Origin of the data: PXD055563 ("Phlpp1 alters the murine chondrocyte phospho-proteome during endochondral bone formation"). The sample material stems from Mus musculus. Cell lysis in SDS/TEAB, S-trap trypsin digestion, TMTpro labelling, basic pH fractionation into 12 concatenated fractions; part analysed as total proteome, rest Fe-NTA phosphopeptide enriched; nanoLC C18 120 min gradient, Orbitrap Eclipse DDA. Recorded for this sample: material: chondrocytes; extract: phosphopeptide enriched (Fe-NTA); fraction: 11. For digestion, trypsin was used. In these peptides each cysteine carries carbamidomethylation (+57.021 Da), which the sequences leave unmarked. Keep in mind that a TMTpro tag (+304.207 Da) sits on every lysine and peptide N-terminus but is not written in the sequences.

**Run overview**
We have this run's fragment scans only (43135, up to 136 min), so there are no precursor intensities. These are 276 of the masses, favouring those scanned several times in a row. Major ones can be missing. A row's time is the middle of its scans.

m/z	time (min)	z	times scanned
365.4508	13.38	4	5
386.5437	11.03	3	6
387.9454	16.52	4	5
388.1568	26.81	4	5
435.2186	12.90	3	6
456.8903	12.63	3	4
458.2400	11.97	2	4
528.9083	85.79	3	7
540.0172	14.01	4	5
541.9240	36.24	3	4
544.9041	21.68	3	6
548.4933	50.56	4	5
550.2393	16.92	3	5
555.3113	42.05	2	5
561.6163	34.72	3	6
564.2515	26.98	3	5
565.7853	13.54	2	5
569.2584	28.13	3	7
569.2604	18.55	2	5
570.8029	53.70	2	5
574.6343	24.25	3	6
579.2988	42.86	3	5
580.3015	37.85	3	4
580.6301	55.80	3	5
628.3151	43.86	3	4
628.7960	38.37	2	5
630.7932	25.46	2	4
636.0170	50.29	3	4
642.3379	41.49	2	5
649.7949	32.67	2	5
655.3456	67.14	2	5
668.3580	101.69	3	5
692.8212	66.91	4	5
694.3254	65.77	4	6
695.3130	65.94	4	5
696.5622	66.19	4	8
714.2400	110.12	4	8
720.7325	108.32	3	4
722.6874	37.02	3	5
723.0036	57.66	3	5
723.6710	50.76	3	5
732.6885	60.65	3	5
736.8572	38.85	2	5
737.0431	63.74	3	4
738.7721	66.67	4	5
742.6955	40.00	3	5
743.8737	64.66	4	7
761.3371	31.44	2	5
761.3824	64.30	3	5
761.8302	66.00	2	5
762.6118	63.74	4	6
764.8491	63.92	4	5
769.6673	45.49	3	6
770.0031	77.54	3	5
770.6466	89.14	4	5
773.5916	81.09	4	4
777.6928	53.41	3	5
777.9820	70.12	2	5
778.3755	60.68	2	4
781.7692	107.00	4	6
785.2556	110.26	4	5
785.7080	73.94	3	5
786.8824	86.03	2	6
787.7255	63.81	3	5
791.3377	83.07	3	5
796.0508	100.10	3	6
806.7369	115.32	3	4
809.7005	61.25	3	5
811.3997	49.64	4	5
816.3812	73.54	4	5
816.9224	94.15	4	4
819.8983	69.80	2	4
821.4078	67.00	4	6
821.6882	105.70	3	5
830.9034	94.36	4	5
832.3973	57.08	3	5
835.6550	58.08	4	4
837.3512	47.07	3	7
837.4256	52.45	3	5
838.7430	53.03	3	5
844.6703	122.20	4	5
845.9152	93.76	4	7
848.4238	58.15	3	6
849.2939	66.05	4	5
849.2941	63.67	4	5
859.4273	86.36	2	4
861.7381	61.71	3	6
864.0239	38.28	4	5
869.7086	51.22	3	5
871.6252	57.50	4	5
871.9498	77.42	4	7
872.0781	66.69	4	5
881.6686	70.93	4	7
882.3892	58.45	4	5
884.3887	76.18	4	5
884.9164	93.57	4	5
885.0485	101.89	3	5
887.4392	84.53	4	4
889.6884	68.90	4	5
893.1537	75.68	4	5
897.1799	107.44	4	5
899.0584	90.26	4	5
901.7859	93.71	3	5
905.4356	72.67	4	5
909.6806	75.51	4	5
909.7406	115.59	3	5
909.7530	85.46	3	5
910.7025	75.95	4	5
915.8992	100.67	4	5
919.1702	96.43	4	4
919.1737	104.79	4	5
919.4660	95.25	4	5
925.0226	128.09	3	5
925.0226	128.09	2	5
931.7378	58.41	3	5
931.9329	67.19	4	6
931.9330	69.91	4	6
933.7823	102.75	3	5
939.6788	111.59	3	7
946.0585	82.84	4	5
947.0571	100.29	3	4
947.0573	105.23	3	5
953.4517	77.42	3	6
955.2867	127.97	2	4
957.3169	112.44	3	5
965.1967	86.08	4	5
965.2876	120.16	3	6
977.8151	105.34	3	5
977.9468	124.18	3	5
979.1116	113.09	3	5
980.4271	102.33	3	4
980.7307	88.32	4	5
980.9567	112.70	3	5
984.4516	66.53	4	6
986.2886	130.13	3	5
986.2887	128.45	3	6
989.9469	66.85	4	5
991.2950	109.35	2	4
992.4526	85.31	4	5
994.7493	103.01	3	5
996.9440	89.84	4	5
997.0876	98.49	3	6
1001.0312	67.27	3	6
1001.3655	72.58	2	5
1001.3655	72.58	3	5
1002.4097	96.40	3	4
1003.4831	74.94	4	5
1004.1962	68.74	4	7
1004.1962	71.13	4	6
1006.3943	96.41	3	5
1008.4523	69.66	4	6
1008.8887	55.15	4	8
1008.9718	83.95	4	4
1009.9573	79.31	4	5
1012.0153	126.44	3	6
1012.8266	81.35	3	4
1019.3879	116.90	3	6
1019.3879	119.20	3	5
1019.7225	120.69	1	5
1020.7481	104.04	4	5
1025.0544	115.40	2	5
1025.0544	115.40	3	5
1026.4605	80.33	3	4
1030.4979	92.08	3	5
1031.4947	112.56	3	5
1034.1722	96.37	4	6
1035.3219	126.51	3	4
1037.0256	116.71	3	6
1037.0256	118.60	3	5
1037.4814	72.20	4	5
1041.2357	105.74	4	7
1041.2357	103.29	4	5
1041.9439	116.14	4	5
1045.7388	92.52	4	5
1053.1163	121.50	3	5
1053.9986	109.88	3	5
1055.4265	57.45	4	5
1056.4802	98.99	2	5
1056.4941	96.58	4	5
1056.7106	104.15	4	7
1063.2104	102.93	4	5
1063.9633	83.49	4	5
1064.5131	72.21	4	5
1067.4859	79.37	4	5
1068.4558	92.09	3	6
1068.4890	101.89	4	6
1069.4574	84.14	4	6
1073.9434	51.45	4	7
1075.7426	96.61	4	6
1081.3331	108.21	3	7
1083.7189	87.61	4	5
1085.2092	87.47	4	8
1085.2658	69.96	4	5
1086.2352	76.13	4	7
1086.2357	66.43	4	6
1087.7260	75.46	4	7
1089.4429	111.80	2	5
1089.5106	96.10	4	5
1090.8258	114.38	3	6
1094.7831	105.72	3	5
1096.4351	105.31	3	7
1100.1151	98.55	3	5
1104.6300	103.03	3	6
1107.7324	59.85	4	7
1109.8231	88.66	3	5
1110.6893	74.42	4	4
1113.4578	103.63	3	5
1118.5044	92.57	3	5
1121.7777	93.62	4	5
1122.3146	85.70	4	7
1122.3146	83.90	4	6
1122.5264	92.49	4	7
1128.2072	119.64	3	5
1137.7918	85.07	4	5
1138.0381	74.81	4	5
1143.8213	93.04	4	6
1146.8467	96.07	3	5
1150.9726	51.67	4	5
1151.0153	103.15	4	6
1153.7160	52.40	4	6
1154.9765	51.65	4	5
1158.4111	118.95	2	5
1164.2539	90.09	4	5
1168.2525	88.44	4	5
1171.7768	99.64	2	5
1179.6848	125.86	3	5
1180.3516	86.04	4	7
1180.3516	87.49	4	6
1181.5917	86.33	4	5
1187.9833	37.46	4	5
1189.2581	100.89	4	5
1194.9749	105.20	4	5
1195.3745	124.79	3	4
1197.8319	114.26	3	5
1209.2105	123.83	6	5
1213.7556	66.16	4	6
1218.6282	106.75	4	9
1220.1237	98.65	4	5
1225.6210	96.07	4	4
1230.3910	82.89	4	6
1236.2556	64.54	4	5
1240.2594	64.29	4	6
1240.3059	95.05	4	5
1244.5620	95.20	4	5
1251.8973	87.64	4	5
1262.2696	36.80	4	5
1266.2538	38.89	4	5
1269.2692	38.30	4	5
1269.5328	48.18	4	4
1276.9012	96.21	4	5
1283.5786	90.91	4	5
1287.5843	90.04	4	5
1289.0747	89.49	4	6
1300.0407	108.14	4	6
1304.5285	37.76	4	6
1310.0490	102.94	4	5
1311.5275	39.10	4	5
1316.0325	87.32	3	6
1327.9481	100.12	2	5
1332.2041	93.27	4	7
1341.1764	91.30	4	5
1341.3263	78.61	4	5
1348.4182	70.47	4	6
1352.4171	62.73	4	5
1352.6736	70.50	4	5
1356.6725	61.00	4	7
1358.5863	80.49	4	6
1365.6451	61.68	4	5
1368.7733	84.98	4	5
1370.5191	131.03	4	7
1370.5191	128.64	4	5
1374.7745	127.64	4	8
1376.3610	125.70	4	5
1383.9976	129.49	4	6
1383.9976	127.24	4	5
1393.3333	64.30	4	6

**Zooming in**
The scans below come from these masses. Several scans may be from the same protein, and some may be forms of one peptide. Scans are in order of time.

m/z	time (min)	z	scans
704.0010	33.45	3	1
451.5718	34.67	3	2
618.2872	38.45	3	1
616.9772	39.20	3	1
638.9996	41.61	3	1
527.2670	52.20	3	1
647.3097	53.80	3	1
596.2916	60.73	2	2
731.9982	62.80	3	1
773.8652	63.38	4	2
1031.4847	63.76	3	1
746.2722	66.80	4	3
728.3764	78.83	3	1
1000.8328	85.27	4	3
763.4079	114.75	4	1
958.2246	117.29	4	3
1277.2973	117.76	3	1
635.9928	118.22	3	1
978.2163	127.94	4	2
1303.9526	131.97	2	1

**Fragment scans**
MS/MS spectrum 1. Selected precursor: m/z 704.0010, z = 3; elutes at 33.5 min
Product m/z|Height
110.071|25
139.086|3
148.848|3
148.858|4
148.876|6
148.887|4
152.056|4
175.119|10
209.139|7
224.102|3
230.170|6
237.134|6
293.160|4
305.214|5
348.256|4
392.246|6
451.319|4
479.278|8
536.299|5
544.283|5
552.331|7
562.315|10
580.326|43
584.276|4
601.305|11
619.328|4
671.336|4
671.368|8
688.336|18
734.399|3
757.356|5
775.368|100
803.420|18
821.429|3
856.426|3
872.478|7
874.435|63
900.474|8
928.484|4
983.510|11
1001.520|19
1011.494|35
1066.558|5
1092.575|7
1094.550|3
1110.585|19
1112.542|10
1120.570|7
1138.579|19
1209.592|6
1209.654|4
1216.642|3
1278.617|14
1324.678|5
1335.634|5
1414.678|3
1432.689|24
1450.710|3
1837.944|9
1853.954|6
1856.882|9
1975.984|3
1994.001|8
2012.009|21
Fragment assignments: 110.071 (immonium H) | 175.119 (y1) | 209.139 (internal HV-CO) | 237.134 (internal HV) | 305.214 (whole tag) | 392.246 (b1) | 479.278 (b2) | 544.283 (y5) | 552.331 (a3) | 562.315 (b3-H2O) | 580.326 (b3) | 584.276 (y6-NH3) | 601.305 (y6) | 619.328 (b10-H3PO4²⁺) | 671.336 (p-H3PO4³⁺) | 688.336 (y7) | 734.399 (b5) | 757.356 (y8-H2O) | 775.368 (y8) | 803.420 (b6-H3PO4) | 856.426 (y9-H2O) | 874.435 (y9) | 900.474 (b7-H3PO4) | 1001.520 (b8-H3PO4) | 1011.494 (y10) | 1112.542 (y11) | 1138.579 (b9-H3PO4) | 1209.592 (y12) | 1278.617 (y13-H3PO4) | 1324.678 (b11-H3PO4) | 1335.634 (b10) | 1432.689 (y15-H3PO4)
Ranked matches: {"SSTPGS[Phospho]PTHVSSGPNASR": "99%"}

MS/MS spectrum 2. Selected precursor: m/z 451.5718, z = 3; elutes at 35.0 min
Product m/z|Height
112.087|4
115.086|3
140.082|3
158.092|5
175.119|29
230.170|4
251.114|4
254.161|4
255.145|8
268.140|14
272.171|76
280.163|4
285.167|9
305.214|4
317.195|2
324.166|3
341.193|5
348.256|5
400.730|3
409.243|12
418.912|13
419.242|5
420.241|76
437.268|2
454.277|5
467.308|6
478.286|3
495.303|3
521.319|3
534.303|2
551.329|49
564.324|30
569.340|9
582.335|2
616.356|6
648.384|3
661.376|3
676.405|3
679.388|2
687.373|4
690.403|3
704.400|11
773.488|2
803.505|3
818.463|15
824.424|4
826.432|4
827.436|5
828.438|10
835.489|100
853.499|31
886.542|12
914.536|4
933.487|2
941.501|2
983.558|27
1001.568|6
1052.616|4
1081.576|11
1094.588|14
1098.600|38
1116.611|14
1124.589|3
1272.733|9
Fragment assignments: 112.087 (immonium R-NH3) | 158.092 (y1-NH3) | 175.119 (y1) | 254.161 (y2-H2O) | 255.145 (y2-NH3) | 272.171 (y2) | 285.167 (internal QR) | 305.214 (whole tag) | 341.193 (y3-H3PO4) | 418.912 (p-H3PO4³⁺) | 420.241 (b1) | 454.277 (y4-H3PO4) | 495.303 (internal QRPL) | 551.329 (y5-H3PO4) | 676.405 (a3) | 687.373 (b3-NH3) | 704.400 (b3) | 835.489 (y7-H3PO4) | 886.542 (a5) | 914.536 (b5) | 983.558 (b6-H3PO4)
Ranked matches: {"DQRPLS[Phospho]PR": "99%"}

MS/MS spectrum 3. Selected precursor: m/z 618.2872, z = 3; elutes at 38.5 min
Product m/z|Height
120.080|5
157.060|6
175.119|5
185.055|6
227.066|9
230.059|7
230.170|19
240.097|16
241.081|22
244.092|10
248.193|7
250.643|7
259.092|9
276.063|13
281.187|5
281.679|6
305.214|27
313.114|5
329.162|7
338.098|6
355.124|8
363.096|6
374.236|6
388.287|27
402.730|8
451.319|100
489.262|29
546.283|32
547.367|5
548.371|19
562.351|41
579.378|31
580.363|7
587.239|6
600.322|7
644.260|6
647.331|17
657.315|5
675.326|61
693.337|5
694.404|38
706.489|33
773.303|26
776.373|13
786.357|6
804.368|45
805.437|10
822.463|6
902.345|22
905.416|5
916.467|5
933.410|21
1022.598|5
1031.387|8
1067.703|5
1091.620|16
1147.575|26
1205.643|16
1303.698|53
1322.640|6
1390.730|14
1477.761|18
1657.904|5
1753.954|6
Fragment assignments: 241.081 (internal EE-H2O) | 244.092 (internal QD) | 259.092 (internal EE) | 281.679 (y2-NH3²⁺) | 305.214 (whole tag) | 402.730 (y4-H2O²⁺) | 451.319 (y1) | 489.262 (b2-H3PO4) | 546.283 (b3-H3PO4) | 562.351 (y2-NH3) | 579.378 (y2) | 587.239 (b2) | 644.260 (b3) | 675.326 (b4-H3PO4) | 694.404 (y3) | 773.303 (b4) | 804.368 (b5-H3PO4) | 805.437 (y4-NH3) | 822.463 (y4) | 902.345 (b5) | 933.410 (b6-H3PO4) | 1031.387 (b6)
Ranked matches: {"S[Phospho]DGEEEQDQK": "99%"}

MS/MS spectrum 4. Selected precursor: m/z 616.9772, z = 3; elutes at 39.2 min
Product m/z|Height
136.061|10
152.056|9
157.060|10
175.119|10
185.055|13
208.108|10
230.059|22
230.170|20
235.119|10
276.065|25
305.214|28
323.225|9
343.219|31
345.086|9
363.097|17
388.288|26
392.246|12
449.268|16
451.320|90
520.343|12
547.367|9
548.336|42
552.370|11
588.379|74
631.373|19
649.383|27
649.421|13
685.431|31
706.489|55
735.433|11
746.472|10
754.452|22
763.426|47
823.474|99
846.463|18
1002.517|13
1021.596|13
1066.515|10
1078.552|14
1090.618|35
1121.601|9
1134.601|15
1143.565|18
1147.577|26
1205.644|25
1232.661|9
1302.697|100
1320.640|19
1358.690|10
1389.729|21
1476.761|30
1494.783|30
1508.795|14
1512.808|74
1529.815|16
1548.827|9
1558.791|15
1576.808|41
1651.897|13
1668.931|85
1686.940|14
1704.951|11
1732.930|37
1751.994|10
Fragment assignments: 305.214 (whole tag) | 343.219 (y3²⁺) | 392.246 (b1) | 449.268 (b2) | 451.320 (y1) | 520.343 (a3) | 548.336 (b3) | 588.379 (y2) | 631.373 (b4-H2O) | 649.383 (b4) | 685.431 (y3) | 735.433 (a5) | 754.452 (y4-H3PO4) | 763.426 (b5) | 846.463 (b6-CH4SO) | 1066.515 (b8-H3PO4)
Ranked matches: {"SGVTNM[Oxidation]SS[Phospho]PHK": "95%", "SGVTNM[Oxidation]S[Phospho]SPHK": "5%"}
The doubt is over which residue is modified.

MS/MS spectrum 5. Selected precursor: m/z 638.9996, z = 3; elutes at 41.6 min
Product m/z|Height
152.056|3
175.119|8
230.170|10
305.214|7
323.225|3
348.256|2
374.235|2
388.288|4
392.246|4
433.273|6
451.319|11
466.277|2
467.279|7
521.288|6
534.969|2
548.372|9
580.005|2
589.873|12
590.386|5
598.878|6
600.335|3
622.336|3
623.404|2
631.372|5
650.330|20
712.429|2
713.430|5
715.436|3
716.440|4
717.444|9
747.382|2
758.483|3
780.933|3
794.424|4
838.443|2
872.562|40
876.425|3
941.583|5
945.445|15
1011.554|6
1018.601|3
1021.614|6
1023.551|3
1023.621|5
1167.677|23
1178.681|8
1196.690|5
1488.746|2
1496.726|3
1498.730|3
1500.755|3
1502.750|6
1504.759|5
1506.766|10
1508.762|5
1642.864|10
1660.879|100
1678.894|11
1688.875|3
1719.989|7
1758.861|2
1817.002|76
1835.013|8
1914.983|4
Fragment assignments: 175.119 (y1) | 305.214 (whole tag) | 392.246 (b1) | 521.288 (b2) | 622.336 (a3) | 650.330 (b3) | 747.382 (b4) | 758.483 (y4-NH3) | 872.562 (y5) | 876.425 (b5) | 941.583 (y6-H3PO4) | 945.445 (b6-H3PO4) | 1167.677 (y8-H3PO4) | 1914.983 (p)
Ranked matches: {"SEEPES[Phospho]PPAKR": "99%"}

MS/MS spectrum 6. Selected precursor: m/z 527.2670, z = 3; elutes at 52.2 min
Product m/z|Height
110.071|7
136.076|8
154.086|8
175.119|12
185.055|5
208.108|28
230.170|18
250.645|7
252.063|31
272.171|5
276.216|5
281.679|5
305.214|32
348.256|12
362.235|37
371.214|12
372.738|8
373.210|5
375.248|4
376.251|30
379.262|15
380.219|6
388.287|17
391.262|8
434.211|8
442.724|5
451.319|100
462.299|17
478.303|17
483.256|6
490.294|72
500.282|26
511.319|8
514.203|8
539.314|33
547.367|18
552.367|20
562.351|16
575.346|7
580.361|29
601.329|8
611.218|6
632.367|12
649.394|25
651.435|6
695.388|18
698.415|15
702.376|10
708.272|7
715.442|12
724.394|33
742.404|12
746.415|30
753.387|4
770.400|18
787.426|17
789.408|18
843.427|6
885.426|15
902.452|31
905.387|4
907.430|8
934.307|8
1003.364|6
Fragment assignments: 281.679 (y2-H2O²⁺) | 305.214 (whole tag) | 362.235 (b1) | 451.319 (y1) | 462.299 (a2) | 490.294 (b2) | 562.351 (y2-H2O) | 580.361 (y2) | 695.388 (y3) | 787.426 (b5-H3PO4) | 902.452 (b6-H3PO4)
Ranked matches: {"GQLS[Phospho]DDEK": "99%"}

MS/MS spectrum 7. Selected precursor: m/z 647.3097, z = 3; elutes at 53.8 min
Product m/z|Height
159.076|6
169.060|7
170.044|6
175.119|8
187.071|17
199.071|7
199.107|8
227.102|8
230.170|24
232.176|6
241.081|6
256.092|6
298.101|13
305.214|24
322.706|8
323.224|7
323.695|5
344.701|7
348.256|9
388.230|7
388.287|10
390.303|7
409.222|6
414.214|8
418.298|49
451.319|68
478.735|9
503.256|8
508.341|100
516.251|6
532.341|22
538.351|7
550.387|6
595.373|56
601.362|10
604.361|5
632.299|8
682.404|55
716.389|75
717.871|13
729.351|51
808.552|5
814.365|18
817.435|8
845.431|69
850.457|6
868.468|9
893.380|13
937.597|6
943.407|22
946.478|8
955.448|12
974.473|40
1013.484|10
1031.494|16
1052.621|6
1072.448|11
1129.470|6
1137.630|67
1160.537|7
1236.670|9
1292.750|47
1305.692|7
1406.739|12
Fragment assignments: 159.076 (internal EG-CO) | 169.060 (internal EG-H2O) | 187.071 (internal EG) | 305.214 (whole tag) | 390.303 (a1) | 418.298 (b1) | 451.319 (y1) | 508.341 (y2) | 532.341 (b2) | 595.373 (y3) | 601.362 (b3-H3PO4) | 682.404 (y4) | 716.389 (b4-H3PO4) | 814.365 (b4) | 845.431 (b5-H3PO4) | 850.457 (y6-H2O) | 868.468 (y6) | 943.407 (b5) | 974.473 (b6-H3PO4) | 1031.494 (b7-H3PO4) | 1072.448 (b6) | 1129.470 (b7) | 1160.537 (b8-H3PO4)
Ranked matches: {"LNS[Phospho]DEEGESSGK": "99%"}

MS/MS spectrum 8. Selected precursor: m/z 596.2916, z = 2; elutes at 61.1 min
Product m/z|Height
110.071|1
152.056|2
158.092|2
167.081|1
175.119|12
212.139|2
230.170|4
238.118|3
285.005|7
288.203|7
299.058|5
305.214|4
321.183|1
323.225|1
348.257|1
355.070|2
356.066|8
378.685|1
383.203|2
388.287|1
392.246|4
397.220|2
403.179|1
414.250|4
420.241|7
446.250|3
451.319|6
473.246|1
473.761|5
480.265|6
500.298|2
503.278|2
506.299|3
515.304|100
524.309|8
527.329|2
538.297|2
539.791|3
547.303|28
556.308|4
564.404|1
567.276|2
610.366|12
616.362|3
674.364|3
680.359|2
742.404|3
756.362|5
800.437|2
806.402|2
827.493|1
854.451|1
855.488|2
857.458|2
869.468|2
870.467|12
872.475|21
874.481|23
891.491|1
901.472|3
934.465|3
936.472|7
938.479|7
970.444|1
Fragment assignments: 158.092 (y1-NH3) | 175.119 (y1) | 288.203 (y2) | 305.214 (whole tag) | 392.246 (a1) | 414.250 (y4-H3PO4) | 420.241 (b1) | 503.278 (b2-CH4SO) | 527.329 (y5-H3PO4) | 547.303 (p-H3PO4²⁺) | 567.276 (b2) | 616.362 (b3-CH4SO) | 674.364 (y6-H3PO4) | 680.359 (b3) | 806.402 (b5-H3PO4)
Ranked matches: {"DM[Oxidation]LGS[Phospho]LR": "99%"}

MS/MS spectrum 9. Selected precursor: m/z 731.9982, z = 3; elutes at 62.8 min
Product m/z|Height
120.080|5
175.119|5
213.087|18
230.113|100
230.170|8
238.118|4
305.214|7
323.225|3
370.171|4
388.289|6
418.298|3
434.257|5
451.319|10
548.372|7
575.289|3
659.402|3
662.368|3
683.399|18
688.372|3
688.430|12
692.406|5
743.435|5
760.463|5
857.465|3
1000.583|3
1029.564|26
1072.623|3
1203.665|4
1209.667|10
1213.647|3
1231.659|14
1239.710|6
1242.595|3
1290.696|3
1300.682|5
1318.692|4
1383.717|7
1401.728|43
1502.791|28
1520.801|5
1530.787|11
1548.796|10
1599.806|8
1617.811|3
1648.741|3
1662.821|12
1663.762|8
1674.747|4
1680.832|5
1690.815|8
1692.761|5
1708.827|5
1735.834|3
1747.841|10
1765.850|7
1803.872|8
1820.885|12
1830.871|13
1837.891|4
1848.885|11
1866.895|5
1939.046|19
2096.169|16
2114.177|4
Fragment assignments: 120.080 (immonium F) | 213.087 (y2-NH3) | 230.113 (y2) | 305.214 (whole tag) | 370.171 (y4-H3PO4) | 434.257 (b1) | 743.435 (b4-NH3) | 760.463 (b4) | 1029.564 (b7) | 1203.665 (a9) | 1213.647 (b9-H2O) | 1231.659 (b9) | 1290.696 (a10) | 1300.682 (b10-H2O) | 1318.692 (b10) | 1401.728 (b11-H2O) | 1548.796 (b12-H2O) | 1708.827 (b13-H2O) | 1765.850 (b14-H2O) | 1866.895 (b15-H3PO4)
Ranked matches: {"EGLRPGDTTSTFCGT[Phospho]PN": "45%", "EGLRPGDTTST[Phospho]FCGTPN": "35%", "EGLRPGDTTS[Phospho]TFCGTPN": "10%"}
The doubt is over which residue is modified.

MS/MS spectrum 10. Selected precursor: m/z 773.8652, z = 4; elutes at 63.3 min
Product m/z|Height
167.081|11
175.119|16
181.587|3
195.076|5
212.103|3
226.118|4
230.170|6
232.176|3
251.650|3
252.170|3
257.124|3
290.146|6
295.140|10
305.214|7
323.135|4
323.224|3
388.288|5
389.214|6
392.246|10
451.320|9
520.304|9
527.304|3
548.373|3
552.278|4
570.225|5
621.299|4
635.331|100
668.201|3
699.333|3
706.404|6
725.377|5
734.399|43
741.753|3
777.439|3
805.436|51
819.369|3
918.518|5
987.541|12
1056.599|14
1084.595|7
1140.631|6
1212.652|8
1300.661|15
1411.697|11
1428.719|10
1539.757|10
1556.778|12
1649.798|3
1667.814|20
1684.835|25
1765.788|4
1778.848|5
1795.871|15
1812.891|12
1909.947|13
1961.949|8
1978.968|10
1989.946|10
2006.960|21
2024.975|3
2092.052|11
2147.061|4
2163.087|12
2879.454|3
Fragment assignments: 175.119 (y1) | 226.118 (internal PQ) | 257.124 (internal QQ) | 290.146 (y2) | 305.214 (whole tag) | 389.214 (y3) | 392.246 (b1) | 520.304 (b2) | 527.304 (y6-H3PO4²⁺) | 552.278 (y4) | 621.299 (y5-H3PO4) | 635.331 (b3) | 706.404 (a4) | 734.399 (b4) | 777.439 (a5) | 805.436 (b5) | 819.369 (y10-NH3²⁺) | 918.518 (b6) | 987.541 (b7-H3PO4) | 1084.595 (b8-H3PO4) | 1140.631 (y7-H3PO4) | 1212.652 (b9-H3PO4) | 1300.661 (y8-H3PO4) | 1428.719 (y9-H3PO4) | 1556.778 (y10-H3PO4) | 1684.835 (y11-H3PO4) | 1765.788 (y11-NH3) | 1812.891 (y12-H3PO4) | 1909.947 (y13-H3PO4)
Ranked matches: {"SQDVAIS[Phospho]PQQQQCSKS[Phospho]YVDR": "98%"}

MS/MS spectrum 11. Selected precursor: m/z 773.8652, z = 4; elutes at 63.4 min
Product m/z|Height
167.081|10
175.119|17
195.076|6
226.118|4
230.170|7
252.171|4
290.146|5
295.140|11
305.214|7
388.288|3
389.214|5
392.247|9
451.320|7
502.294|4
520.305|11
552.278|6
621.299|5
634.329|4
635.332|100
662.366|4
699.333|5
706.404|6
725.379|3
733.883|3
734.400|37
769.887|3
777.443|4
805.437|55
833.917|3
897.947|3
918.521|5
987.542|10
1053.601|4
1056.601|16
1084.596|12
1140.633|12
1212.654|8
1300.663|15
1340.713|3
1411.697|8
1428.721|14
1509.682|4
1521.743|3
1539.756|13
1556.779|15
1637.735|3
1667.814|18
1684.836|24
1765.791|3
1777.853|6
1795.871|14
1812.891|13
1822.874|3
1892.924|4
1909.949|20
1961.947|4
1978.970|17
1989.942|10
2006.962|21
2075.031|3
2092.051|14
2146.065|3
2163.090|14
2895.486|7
Same precursor as scan 10 and at about the same time. Shared peaks include that scan's b3, b4, b5, b6, y1, y2, y3 and y4.
Fragment assignments: 175.119 (y1) | 226.118 (internal PQ) | 290.146 (y2) | 305.214 (whole tag) | 389.214 (y3) | 392.247 (b1) | 502.294 (b2-H2O) | 520.305 (b2) | 552.278 (y4) | 621.299 (y5-H3PO4) | 635.332 (b3) | 706.404 (a4) | 734.400 (b4) | 777.443 (a5) | 805.437 (b5) | 918.521 (b6) | 987.542 (b7-H3PO4) | 1053.601 (y6-H3PO4) | 1084.596 (b8-H3PO4) | 1140.633 (y7-H3PO4) | 1212.654 (b9-H3PO4) | 1300.663 (y8-H3PO4) | 1340.713 (b10-H3PO4) | 1428.721 (y9-H3PO4) | 1509.682 (y9-NH3) | 1556.779 (y10-H3PO4) | 1637.735 (y10-NH3) | 1684.836 (y11-H3PO4) | 1765.791 (y11-NH3) | 1812.891 (y12-H3PO4) | 1909.949 (y13-H3PO4)
Ranked matches: {"SQDVAIS[Phospho]PQQQQCSKS[Phospho]YVDR": "98%"}

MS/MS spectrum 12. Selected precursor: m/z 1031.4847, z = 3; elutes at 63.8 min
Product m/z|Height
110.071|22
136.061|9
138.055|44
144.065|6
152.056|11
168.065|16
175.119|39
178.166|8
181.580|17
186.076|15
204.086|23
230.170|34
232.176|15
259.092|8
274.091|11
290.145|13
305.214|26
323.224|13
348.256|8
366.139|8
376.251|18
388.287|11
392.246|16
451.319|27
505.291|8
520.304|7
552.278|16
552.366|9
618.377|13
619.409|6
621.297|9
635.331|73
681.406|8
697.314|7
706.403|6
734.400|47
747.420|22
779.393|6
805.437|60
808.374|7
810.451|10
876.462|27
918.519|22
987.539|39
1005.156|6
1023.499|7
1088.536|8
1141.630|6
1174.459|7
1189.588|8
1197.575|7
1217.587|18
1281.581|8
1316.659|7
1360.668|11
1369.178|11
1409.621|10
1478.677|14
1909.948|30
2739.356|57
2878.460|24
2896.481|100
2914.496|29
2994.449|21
The same neutral mass as scan 10, at another charge and at about the same time. Recurring here: scan 10's b2, b3, b4, b5, b6, y1, y2 and y4.
Fragment assignments: 175.119 (y1) | 290.145 (y2) | 305.214 (whole tag) | 392.246 (b1) | 520.304 (b2) | 552.278 (y4) | 621.297 (y5-H3PO4) | 635.331 (b3) | 706.403 (a4) | 734.400 (b4) | 805.437 (b5) | 918.519 (b6) | 987.539 (b7-H3PO4) | 1909.948 (y13-H3PO4)
Ranked matches: {"SQDVAIS[Phospho]PQQQQCSKS[Phospho]YVDR": "90%", "SQDVAIS[Phospho]PQQQQCS[Phospho]KSYVDR": "10%"}
The doubt is over which residue is modified.

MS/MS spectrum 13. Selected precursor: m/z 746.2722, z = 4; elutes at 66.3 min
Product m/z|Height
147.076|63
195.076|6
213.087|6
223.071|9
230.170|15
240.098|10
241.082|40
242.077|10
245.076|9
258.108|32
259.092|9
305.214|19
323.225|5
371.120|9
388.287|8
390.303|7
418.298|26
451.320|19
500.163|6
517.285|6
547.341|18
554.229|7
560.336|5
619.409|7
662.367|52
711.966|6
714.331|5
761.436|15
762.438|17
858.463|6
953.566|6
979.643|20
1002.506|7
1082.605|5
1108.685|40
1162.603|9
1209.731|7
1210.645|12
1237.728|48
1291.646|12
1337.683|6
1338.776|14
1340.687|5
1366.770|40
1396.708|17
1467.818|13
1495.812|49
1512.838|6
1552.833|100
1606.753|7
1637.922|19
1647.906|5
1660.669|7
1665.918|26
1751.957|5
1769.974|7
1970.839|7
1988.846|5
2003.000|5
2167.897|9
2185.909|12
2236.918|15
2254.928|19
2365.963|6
Fragment assignments: nothing assigned
Ranked matches: no peptide assigned

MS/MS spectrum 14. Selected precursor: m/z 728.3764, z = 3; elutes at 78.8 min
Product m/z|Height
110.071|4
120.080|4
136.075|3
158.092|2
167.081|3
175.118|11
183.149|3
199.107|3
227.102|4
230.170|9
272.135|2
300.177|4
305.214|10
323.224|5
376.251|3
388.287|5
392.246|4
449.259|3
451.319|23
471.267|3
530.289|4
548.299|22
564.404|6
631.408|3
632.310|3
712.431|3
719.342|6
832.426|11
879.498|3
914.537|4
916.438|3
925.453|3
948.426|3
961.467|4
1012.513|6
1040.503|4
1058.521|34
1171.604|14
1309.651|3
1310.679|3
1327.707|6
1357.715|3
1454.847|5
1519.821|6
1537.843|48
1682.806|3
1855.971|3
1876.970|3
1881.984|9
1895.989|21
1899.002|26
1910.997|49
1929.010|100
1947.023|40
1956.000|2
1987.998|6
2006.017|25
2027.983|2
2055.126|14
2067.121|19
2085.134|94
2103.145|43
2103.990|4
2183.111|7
Fragment assignments: 158.092 (y1-NH3) | 175.118 (y1) | 272.135 (y2-NH3) | 305.214 (whole tag) | 392.246 (b1) | 548.299 (b3-H3PO4) | 632.310 (y6) | 719.342 (y7) | 832.426 (y8) | 914.537 (b6-H3PO4) | 961.467 (y9) | 1012.513 (b6) | 1040.503 (y10-H2O) | 1058.521 (y10) | 1171.604 (y11) | 1310.679 (y12-NH3) | 1327.707 (y12) | 1519.821 (y14-H2O) | 1537.843 (y14) | 2183.111 (p)
Ranked matches: {"SSS[Phospho]PIRLPEISGGQTNR": "85%", "SS[Phospho]SPIRLPEISGGQTNR": "10%"}
The doubt is over which residue is modified.

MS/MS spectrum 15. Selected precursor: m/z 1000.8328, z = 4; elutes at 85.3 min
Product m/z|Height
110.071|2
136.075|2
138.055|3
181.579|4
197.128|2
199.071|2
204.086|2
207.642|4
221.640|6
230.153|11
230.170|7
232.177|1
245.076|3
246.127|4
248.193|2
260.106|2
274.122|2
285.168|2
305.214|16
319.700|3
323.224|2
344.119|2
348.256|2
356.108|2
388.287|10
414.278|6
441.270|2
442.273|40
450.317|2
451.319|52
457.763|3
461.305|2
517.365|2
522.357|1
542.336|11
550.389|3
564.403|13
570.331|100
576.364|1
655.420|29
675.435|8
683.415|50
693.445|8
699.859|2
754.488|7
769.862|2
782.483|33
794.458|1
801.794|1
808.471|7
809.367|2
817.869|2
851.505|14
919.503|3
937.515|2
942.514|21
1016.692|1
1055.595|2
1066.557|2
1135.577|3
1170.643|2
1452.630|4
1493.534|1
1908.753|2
Fragment assignments: nothing assigned
Ranked matches: unassigned

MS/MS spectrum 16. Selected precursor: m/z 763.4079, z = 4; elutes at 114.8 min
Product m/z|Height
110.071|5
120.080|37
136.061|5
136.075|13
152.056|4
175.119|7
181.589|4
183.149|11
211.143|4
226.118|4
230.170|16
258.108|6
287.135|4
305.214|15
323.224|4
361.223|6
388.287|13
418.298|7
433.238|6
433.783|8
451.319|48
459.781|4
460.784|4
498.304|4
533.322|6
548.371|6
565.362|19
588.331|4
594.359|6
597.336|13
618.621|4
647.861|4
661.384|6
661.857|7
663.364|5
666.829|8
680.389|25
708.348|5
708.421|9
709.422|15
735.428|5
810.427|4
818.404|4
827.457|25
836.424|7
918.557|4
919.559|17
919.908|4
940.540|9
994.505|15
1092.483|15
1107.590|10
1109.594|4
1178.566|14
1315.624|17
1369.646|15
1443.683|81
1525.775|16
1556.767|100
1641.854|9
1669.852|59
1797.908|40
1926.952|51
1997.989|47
Fragment assignments: 110.071 (immonium H) | 120.080 (immonium F) | 258.108 (internal QE) | 305.214 (whole tag) | 418.298 (b1) | 451.319 (y1) | 533.322 (b2) | 565.362 (y2) | 661.384 (b3) | 663.364 (y14³⁺) | 680.389 (y3) | 810.427 (y4-NH3) | 827.457 (y4) | 940.540 (y5) | 1178.566 (b7) | 1315.624 (b8) | 1443.683 (b9) | 1556.767 (b10) | 1641.854 (a11) | 1669.852 (b11) | 1797.908 (b12) | 1926.952 (b13) | 1997.989 (b14)
Ranked matches: {"IDQLECDHQLIQEALIFDNK": "99%"}

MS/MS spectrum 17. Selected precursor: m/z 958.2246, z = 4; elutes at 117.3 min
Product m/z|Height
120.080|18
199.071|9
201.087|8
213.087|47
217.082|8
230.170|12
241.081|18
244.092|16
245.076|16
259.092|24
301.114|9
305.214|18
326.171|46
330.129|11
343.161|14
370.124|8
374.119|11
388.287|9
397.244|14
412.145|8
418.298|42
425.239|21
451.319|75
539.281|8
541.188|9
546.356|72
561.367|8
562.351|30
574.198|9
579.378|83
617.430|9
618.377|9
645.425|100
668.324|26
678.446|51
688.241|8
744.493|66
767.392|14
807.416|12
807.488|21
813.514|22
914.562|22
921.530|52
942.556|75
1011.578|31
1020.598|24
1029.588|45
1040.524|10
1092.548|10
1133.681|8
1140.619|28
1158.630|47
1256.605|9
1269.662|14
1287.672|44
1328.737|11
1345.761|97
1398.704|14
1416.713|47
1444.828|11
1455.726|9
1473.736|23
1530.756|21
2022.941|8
Fragment assignments: 199.071 (internal ES-H2O) | 201.087 (internal EA) | 213.087 (internal PD) | 217.082 (internal ES) | 241.081 (internal EE-H2O) | 244.092 (internal NE) | 245.076 (internal DE) | 259.092 (internal EE) | 301.114 (internal GGAD) | 305.214 (whole tag) | 326.171 (internal PDI) | 330.129 (internal EEA) | 343.161 (internal VNE) | 374.119 (internal DEE) | 418.298 (b1) | 425.239 (internal LVPD) | 451.319 (y1) | 539.281 (internal PDIVN) | 546.356 (b2) | 561.367 (y2-H2O) | 562.351 (y2-NH3) | 579.378 (y2) | 617.430 (a3) | 645.425 (b3) | 668.324 (internal PDIVNE) | 678.446 (y3) | 744.493 (b4) | 807.488 (y4) | 813.514 (b5-H3PO4) | 921.530 (y5) | 942.556 (b6-H3PO4) | 1020.598 (y6) | 1029.588 (b7-H3PO4) | 1040.524 (b6) | 1133.681 (y7) | 1158.630 (b8-H3PO4) | 1256.605 (b8) | 1287.672 (b9-H3PO4) | 1328.737 (y9-NH3) | 1345.761 (y9) | 1416.713 (b10-H3PO4) | 1444.828 (y10) | 1473.736 (b11-H3PO4) | 1530.756 (b12-H3PO4)
Ranked matches: {"LQVVS[Phospho]ESEEEGGADEEEALVPDIVNEVQK": "90%", "LQVVSES[Phospho]EEEGGADEEEALVPDIVNEVQK": "5%"}
The doubt is over which residue is modified.

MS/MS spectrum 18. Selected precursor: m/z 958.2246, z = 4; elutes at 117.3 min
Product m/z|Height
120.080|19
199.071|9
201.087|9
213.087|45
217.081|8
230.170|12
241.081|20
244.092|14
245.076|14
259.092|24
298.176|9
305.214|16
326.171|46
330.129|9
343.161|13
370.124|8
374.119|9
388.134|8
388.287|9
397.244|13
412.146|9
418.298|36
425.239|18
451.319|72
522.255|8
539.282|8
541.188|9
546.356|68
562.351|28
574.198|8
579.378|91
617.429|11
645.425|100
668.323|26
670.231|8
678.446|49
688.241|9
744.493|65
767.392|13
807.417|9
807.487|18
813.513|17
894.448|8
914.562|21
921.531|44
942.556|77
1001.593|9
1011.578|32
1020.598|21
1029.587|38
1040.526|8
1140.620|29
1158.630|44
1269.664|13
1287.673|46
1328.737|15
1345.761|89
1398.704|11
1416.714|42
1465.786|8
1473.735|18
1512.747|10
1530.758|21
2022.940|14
The same precursor as scan 17 and at about the same time. Shared peaks include that scan's b6, y1, y2, y3, y4, y5, y6 and y9.
Fragment assignments: 199.071 (internal ES-H2O) | 201.087 (internal EA) | 213.087 (internal PD) | 217.081 (internal ES) | 241.081 (internal EE-H2O) | 244.092 (internal NE) | 245.076 (internal DE) | 259.092 (internal EE) | 305.214 (whole tag) | 326.171 (internal PDI) | 330.129 (internal EEA) | 343.161 (internal VNE) | 370.124 (internal EEE-H2O) | 374.119 (internal DEE) | 388.134 (internal EEE) | 418.298 (b1) | 425.239 (internal LVPD) | 451.319 (y1) | 539.282 (internal PDIVN) | 546.356 (b2) | 562.351 (y2-NH3) | 579.378 (y2) | 617.429 (a3) | 645.425 (b3) | 668.323 (internal PDIVNE) | 678.446 (y3) | 744.493 (b4) | 807.487 (y4) | 813.513 (b5-H3PO4) | 921.531 (y5) | 942.556 (b6-H3PO4) | 1020.598 (y6) | 1029.587 (b7-H3PO4) | 1040.526 (b6) | 1158.630 (b8-H3PO4) | 1287.673 (b9-H3PO4) | 1328.737 (y9-NH3) | 1345.761 (y9) | 1416.714 (b10-H3PO4) | 1473.735 (b11-H3PO4) | 1530.758 (b12-H3PO4)
Ranked matches: {"LQVVS[Phospho]ESEEEGGADEEEALVPDIVNEVQK": "90%", "LQVVSES[Phospho]EEEGGADEEEALVPDIVNEVQK": "10%"}
The doubt is over which residue is modified.

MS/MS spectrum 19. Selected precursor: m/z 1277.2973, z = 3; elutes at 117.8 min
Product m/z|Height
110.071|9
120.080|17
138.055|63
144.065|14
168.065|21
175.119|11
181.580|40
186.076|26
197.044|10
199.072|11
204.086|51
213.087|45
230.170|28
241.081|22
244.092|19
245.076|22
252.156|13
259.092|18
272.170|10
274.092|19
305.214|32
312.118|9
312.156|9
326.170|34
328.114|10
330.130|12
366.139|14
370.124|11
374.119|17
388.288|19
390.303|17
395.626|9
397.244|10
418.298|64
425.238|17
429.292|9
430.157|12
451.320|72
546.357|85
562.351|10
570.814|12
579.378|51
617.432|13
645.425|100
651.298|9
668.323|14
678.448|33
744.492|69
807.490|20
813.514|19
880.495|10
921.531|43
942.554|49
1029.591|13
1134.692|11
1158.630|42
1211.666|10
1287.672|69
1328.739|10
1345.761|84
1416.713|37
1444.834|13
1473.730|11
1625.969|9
The same neutral mass as scan 17, at another charge. The peaks in common include that scan's b4, y1, y2, y3, y4, y5, y9 and y10.
Fragment assignments: 213.087 (internal PD) | 241.081 (internal EE-H2O) | 244.092 (internal NE) | 245.076 (internal DE) | 259.092 (internal EE) | 305.214 (whole tag) | 312.118 (internal EEA-H2O) | 312.156 (internal VPD) | 326.170 (internal PDI) | 330.130 (internal EEA) | 374.119 (internal DEE) | 390.303 (a1) | 418.298 (b1) | 425.238 (internal LVPD) | 451.320 (y1) | 546.357 (b2) | 562.351 (y2-NH3) | 579.378 (y2) | 617.432 (a3) | 645.425 (b3) | 668.323 (internal PDIVNE) | 678.448 (y3) | 744.492 (b4) | 807.490 (y4) | 813.514 (b5-H3PO4) | 921.531 (y5) | 942.554 (b6-H3PO4) | 1029.591 (b7-H3PO4) | 1158.630 (b8-H3PO4) | 1287.672 (b9-H3PO4) | 1328.739 (y9-NH3) | 1345.761 (y9) | 1416.713 (b10-H3PO4) | 1444.834 (y10) | 1473.730 (b11-H3PO4)
Ranked matches: {"LQVVS[Phospho]ESEEEGGADEEEALVPDIVNEVQK": "80%", "LQVVSES[Phospho]EEEGGADEEEALVPDIVNEVQK": "20%"}
The doubt is over which residue is modified.

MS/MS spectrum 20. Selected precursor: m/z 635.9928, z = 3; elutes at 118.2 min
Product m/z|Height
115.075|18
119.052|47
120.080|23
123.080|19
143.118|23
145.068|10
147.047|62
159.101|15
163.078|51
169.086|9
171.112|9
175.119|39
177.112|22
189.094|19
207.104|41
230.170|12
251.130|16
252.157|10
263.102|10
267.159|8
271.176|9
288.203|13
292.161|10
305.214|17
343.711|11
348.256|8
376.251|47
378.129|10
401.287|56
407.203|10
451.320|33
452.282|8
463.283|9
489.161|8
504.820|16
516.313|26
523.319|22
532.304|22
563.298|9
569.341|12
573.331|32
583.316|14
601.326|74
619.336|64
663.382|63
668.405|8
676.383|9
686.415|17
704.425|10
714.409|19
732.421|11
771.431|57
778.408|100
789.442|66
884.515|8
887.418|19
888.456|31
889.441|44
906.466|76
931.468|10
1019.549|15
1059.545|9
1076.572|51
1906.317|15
Fragment assignments: 120.080 (immonium F) | 143.118 (internal LG-CO) | 171.112 (internal LG) | 175.119 (y1) | 263.102 (internal DF) | 271.176 (y2-NH3) | 288.203 (y2) | 305.214 (whole tag) | 348.256 (a1) | 376.251 (b1) | 378.129 (internal DFD) | 401.287 (y3) | 463.283 (b2) | 516.313 (y4) | 532.304 (b3-H3PO4) | 619.336 (b4-H3PO4) | 663.382 (y5) | 732.421 (b5-H3PO4) | 778.408 (y6) | 789.442 (b6-H3PO4) | 887.418 (b6) | 888.456 (y7-H2O) | 889.441 (y7-NH3) | 906.466 (y7) | 1019.549 (y8) | 1059.545 (y9-NH3) | 1076.572 (y9)
Ranked matches: {"ASS[Phospho]SLGLQDFDLLR": "80%", "ASSS[Phospho]LGLQDFDLLR": "15%"}
The doubt is over which residue is modified.

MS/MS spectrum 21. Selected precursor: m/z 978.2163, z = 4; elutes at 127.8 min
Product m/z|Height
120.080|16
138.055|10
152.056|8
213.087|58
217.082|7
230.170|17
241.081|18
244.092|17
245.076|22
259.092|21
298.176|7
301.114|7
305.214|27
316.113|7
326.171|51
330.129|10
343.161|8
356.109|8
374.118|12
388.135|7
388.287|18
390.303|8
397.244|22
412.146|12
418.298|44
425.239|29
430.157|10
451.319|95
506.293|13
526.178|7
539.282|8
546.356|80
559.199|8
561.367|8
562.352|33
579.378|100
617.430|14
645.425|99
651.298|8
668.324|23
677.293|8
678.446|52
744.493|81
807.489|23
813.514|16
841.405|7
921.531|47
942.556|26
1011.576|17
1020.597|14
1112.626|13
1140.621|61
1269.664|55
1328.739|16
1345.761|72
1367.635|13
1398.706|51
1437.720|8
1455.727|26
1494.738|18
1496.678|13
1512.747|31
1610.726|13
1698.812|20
Against scan 17, this peptide measures about 79.97 Da heavier. Shared peaks include scan 17's b4, y1, y2, y3, y4, y5, y6 and y9.
Fragment assignments: 213.087 (internal PD) | 217.082 (internal DE-CO) | 241.081 (internal EE-H2O) | 244.092 (internal NE) | 245.076 (internal DE) | 259.092 (internal EE) | 301.114 (internal GGAD) | 305.214 (whole tag) | 316.113 (internal EEG) | 326.171 (internal PDI) | 330.129 (internal EEA) | 343.161 (internal VNE) | 356.109 (internal DEE-H2O) | 374.118 (internal DEE) | 388.135 (internal EEE) | 390.303 (a1) | 418.298 (b1) | 425.239 (internal LVPD) | 451.319 (y1) | 539.282 (internal PDIVN) | 546.356 (b2) | 561.367 (y2-H2O) | 562.352 (y2-NH3) | 579.378 (y2) | 617.430 (a3) | 645.425 (b3) | 668.324 (internal PDIVNE) | 678.446 (y3) | 744.493 (b4) | 807.489 (y4) | 813.514 (b5-H3PO4) | 921.531 (y5) | 942.556 (b6-H3PO4) | 1020.597 (y6) | 1328.739 (y9-NH3) | 1345.761 (y9) | 1367.635 (b9-H3PO4) | 1496.678 (b10-H3PO4) | 1610.726 (b12-H3PO4)
Ranked matches: {"LQVVS[Phospho]ES[Phospho]EEEGGADEEEALVPDIVNEVQK": "99%"}

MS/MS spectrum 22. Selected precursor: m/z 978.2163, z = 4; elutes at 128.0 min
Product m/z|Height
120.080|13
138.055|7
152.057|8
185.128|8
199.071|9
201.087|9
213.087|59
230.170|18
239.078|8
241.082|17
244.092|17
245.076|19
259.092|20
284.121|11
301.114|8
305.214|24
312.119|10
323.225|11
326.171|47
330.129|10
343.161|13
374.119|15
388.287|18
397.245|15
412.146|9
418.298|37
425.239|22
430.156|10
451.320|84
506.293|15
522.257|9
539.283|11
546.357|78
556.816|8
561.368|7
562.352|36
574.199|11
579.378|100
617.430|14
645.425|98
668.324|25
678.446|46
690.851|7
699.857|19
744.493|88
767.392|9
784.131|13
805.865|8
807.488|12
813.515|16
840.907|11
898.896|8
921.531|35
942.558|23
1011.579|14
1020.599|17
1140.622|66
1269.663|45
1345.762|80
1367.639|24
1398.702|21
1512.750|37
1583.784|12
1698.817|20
The same precursor as scan 21 and at about the same time. The peaks in common include scan 21's b4, y1, y2, y3, y4, y5, y6 and y9.
Fragment assignments: 185.128 (internal AL) | 201.087 (internal EA) | 213.087 (internal PD) | 241.082 (internal EE-H2O) | 244.092 (internal NE) | 245.076 (internal DE) | 259.092 (internal EE) | 301.114 (internal GGAD) | 305.214 (whole tag) | 312.119 (internal EEA-H2O) | 326.171 (internal PDI) | 330.129 (internal EEA) | 343.161 (internal VNE) | 374.119 (internal DEE) | 418.298 (b1) | 425.239 (internal LVPD) | 451.320 (y1) | 539.283 (internal PDIVN) | 546.357 (b2) | 561.368 (y2-H2O) | 562.352 (y2-NH3) | 579.378 (y2) | 617.430 (a3) | 645.425 (b3) | 668.324 (internal PDIVNE) | 678.446 (y3) | 744.493 (b4) | 807.488 (y4) | 813.515 (b5-H3PO4) | 921.531 (y5) | 942.558 (b6-H3PO4) | 1020.599 (y6) | 1345.762 (y9) | 1367.639 (b9-H3PO4)
Ranked matches: {"LQVVS[Phospho]ES[Phospho]EEEGGADEEEALVPDIVNEVQK": "99%"}

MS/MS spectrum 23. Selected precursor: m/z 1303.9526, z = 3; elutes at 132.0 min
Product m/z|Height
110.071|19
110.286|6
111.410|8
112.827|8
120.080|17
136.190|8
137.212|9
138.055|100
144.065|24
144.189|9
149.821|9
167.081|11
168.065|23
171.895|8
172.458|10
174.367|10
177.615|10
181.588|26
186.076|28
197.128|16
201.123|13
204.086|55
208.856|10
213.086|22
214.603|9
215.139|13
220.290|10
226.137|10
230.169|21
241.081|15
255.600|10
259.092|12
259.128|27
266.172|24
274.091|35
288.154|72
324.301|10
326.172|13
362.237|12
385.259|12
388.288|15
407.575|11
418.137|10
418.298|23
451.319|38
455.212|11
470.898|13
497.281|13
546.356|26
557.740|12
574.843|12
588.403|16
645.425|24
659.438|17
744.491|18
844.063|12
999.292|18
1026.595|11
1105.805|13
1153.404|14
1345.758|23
Same neutral mass as scan 21, in a different charge state, but 4 min later. The peaks in common include scan 21's b1, b2, b3, b4, y1 and y9.
Fragment assignments: 418.298 (b1) | 451.319 (y1) | 546.356 (b2) | 645.425 (b3) | 744.491 (b4) | 1345.758 (y9)
Ranked matches: {"LQVVS[Phospho]ES[Phospho]EEEGGADEEEALVPDIVNEVQK": "60%"}

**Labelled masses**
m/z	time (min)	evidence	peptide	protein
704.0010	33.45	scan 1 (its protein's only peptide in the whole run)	SSTPGS[Phospho]PTHVSSGPNASR	Hapstr1 (rests on one peptide)
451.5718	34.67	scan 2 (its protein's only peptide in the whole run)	DQRPLS[Phospho]PR	Fam111a (rests on one peptide)
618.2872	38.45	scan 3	S[Phospho]DGEEEQDQK	Leo1
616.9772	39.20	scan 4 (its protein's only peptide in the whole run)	SGVTNM[Oxidation]SS[Phospho]PHK (site uncertain)	Tbc1d13 (rests on one peptide)
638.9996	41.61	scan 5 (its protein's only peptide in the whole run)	SEEPES[Phospho]PPAKR	Zmym6 (rests on one peptide)
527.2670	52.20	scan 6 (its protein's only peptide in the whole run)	GQLS[Phospho]DDEK	Myh11 (rests on one peptide)
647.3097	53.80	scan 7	LNS[Phospho]DEEGESSGK	Leo1
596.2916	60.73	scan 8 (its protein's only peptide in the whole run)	DM[Oxidation]LGS[Phospho]LR	Cdc42ep4 (rests on one peptide)
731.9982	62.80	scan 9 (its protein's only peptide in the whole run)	EGLRPGDTTSTFCGT[Phospho]PN (site uncertain)	Prkci (rests on one peptide)
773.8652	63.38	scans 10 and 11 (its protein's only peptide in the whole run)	SQDVAIS[Phospho]PQQQQCSKS[Phospho]YVDR	Edc3 (rests on one peptide)
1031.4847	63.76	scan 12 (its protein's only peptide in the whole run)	SQDVAIS[Phospho]PQQQQCSKS[Phospho]YVDR (site uncertain)	Edc3 (rests on one peptide)
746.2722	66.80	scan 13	unassigned	-
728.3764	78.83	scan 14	SSS[Phospho]PIRLPEISGGQTNR (site uncertain)	Pikfyve
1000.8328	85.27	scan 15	unassigned	-
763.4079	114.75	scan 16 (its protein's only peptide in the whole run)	IDQLECDHQLIQEALIFDNK	Actn1 (rests on one peptide)
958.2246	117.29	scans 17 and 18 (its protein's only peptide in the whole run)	LQVVS[Phospho]ESEEEGGADEEEALVPDIVNEVQK (site uncertain)	Utp14a (rests on one peptide)
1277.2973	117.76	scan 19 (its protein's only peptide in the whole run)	LQVVS[Phospho]ESEEEGGADEEEALVPDIVNEVQK (site uncertain)	Utp14a (rests on one peptide)
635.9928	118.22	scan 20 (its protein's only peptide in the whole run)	ASS[Phospho]SLGLQDFDLLR (site uncertain)	Prkci (rests on one peptide)
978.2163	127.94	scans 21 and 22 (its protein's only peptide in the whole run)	LQVVS[Phospho]ES[Phospho]EEEGGADEEEALVPDIVNEVQK	Utp14a (rests on one peptide)
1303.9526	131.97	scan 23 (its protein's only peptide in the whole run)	LQVVS[Phospho]ES[Phospho]EEEGGADEEEALVPDIVNEVQK (uncertain)	Utp14a, if the peptide is right (rests on one peptide)

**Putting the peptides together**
- Scans 3 and 7: 2 peptides of RNA polymerase-associated protein LEO1 (Leo1, Q5XJE5). These scans cover residues 262-271 and 629-640 of its 667 residues.
- Scans 9 and 20: 2 peptides of Protein kinase C iota type (Prkci, Q62074). These scans cover residues 244-257 and 401-417 of its 595 residues.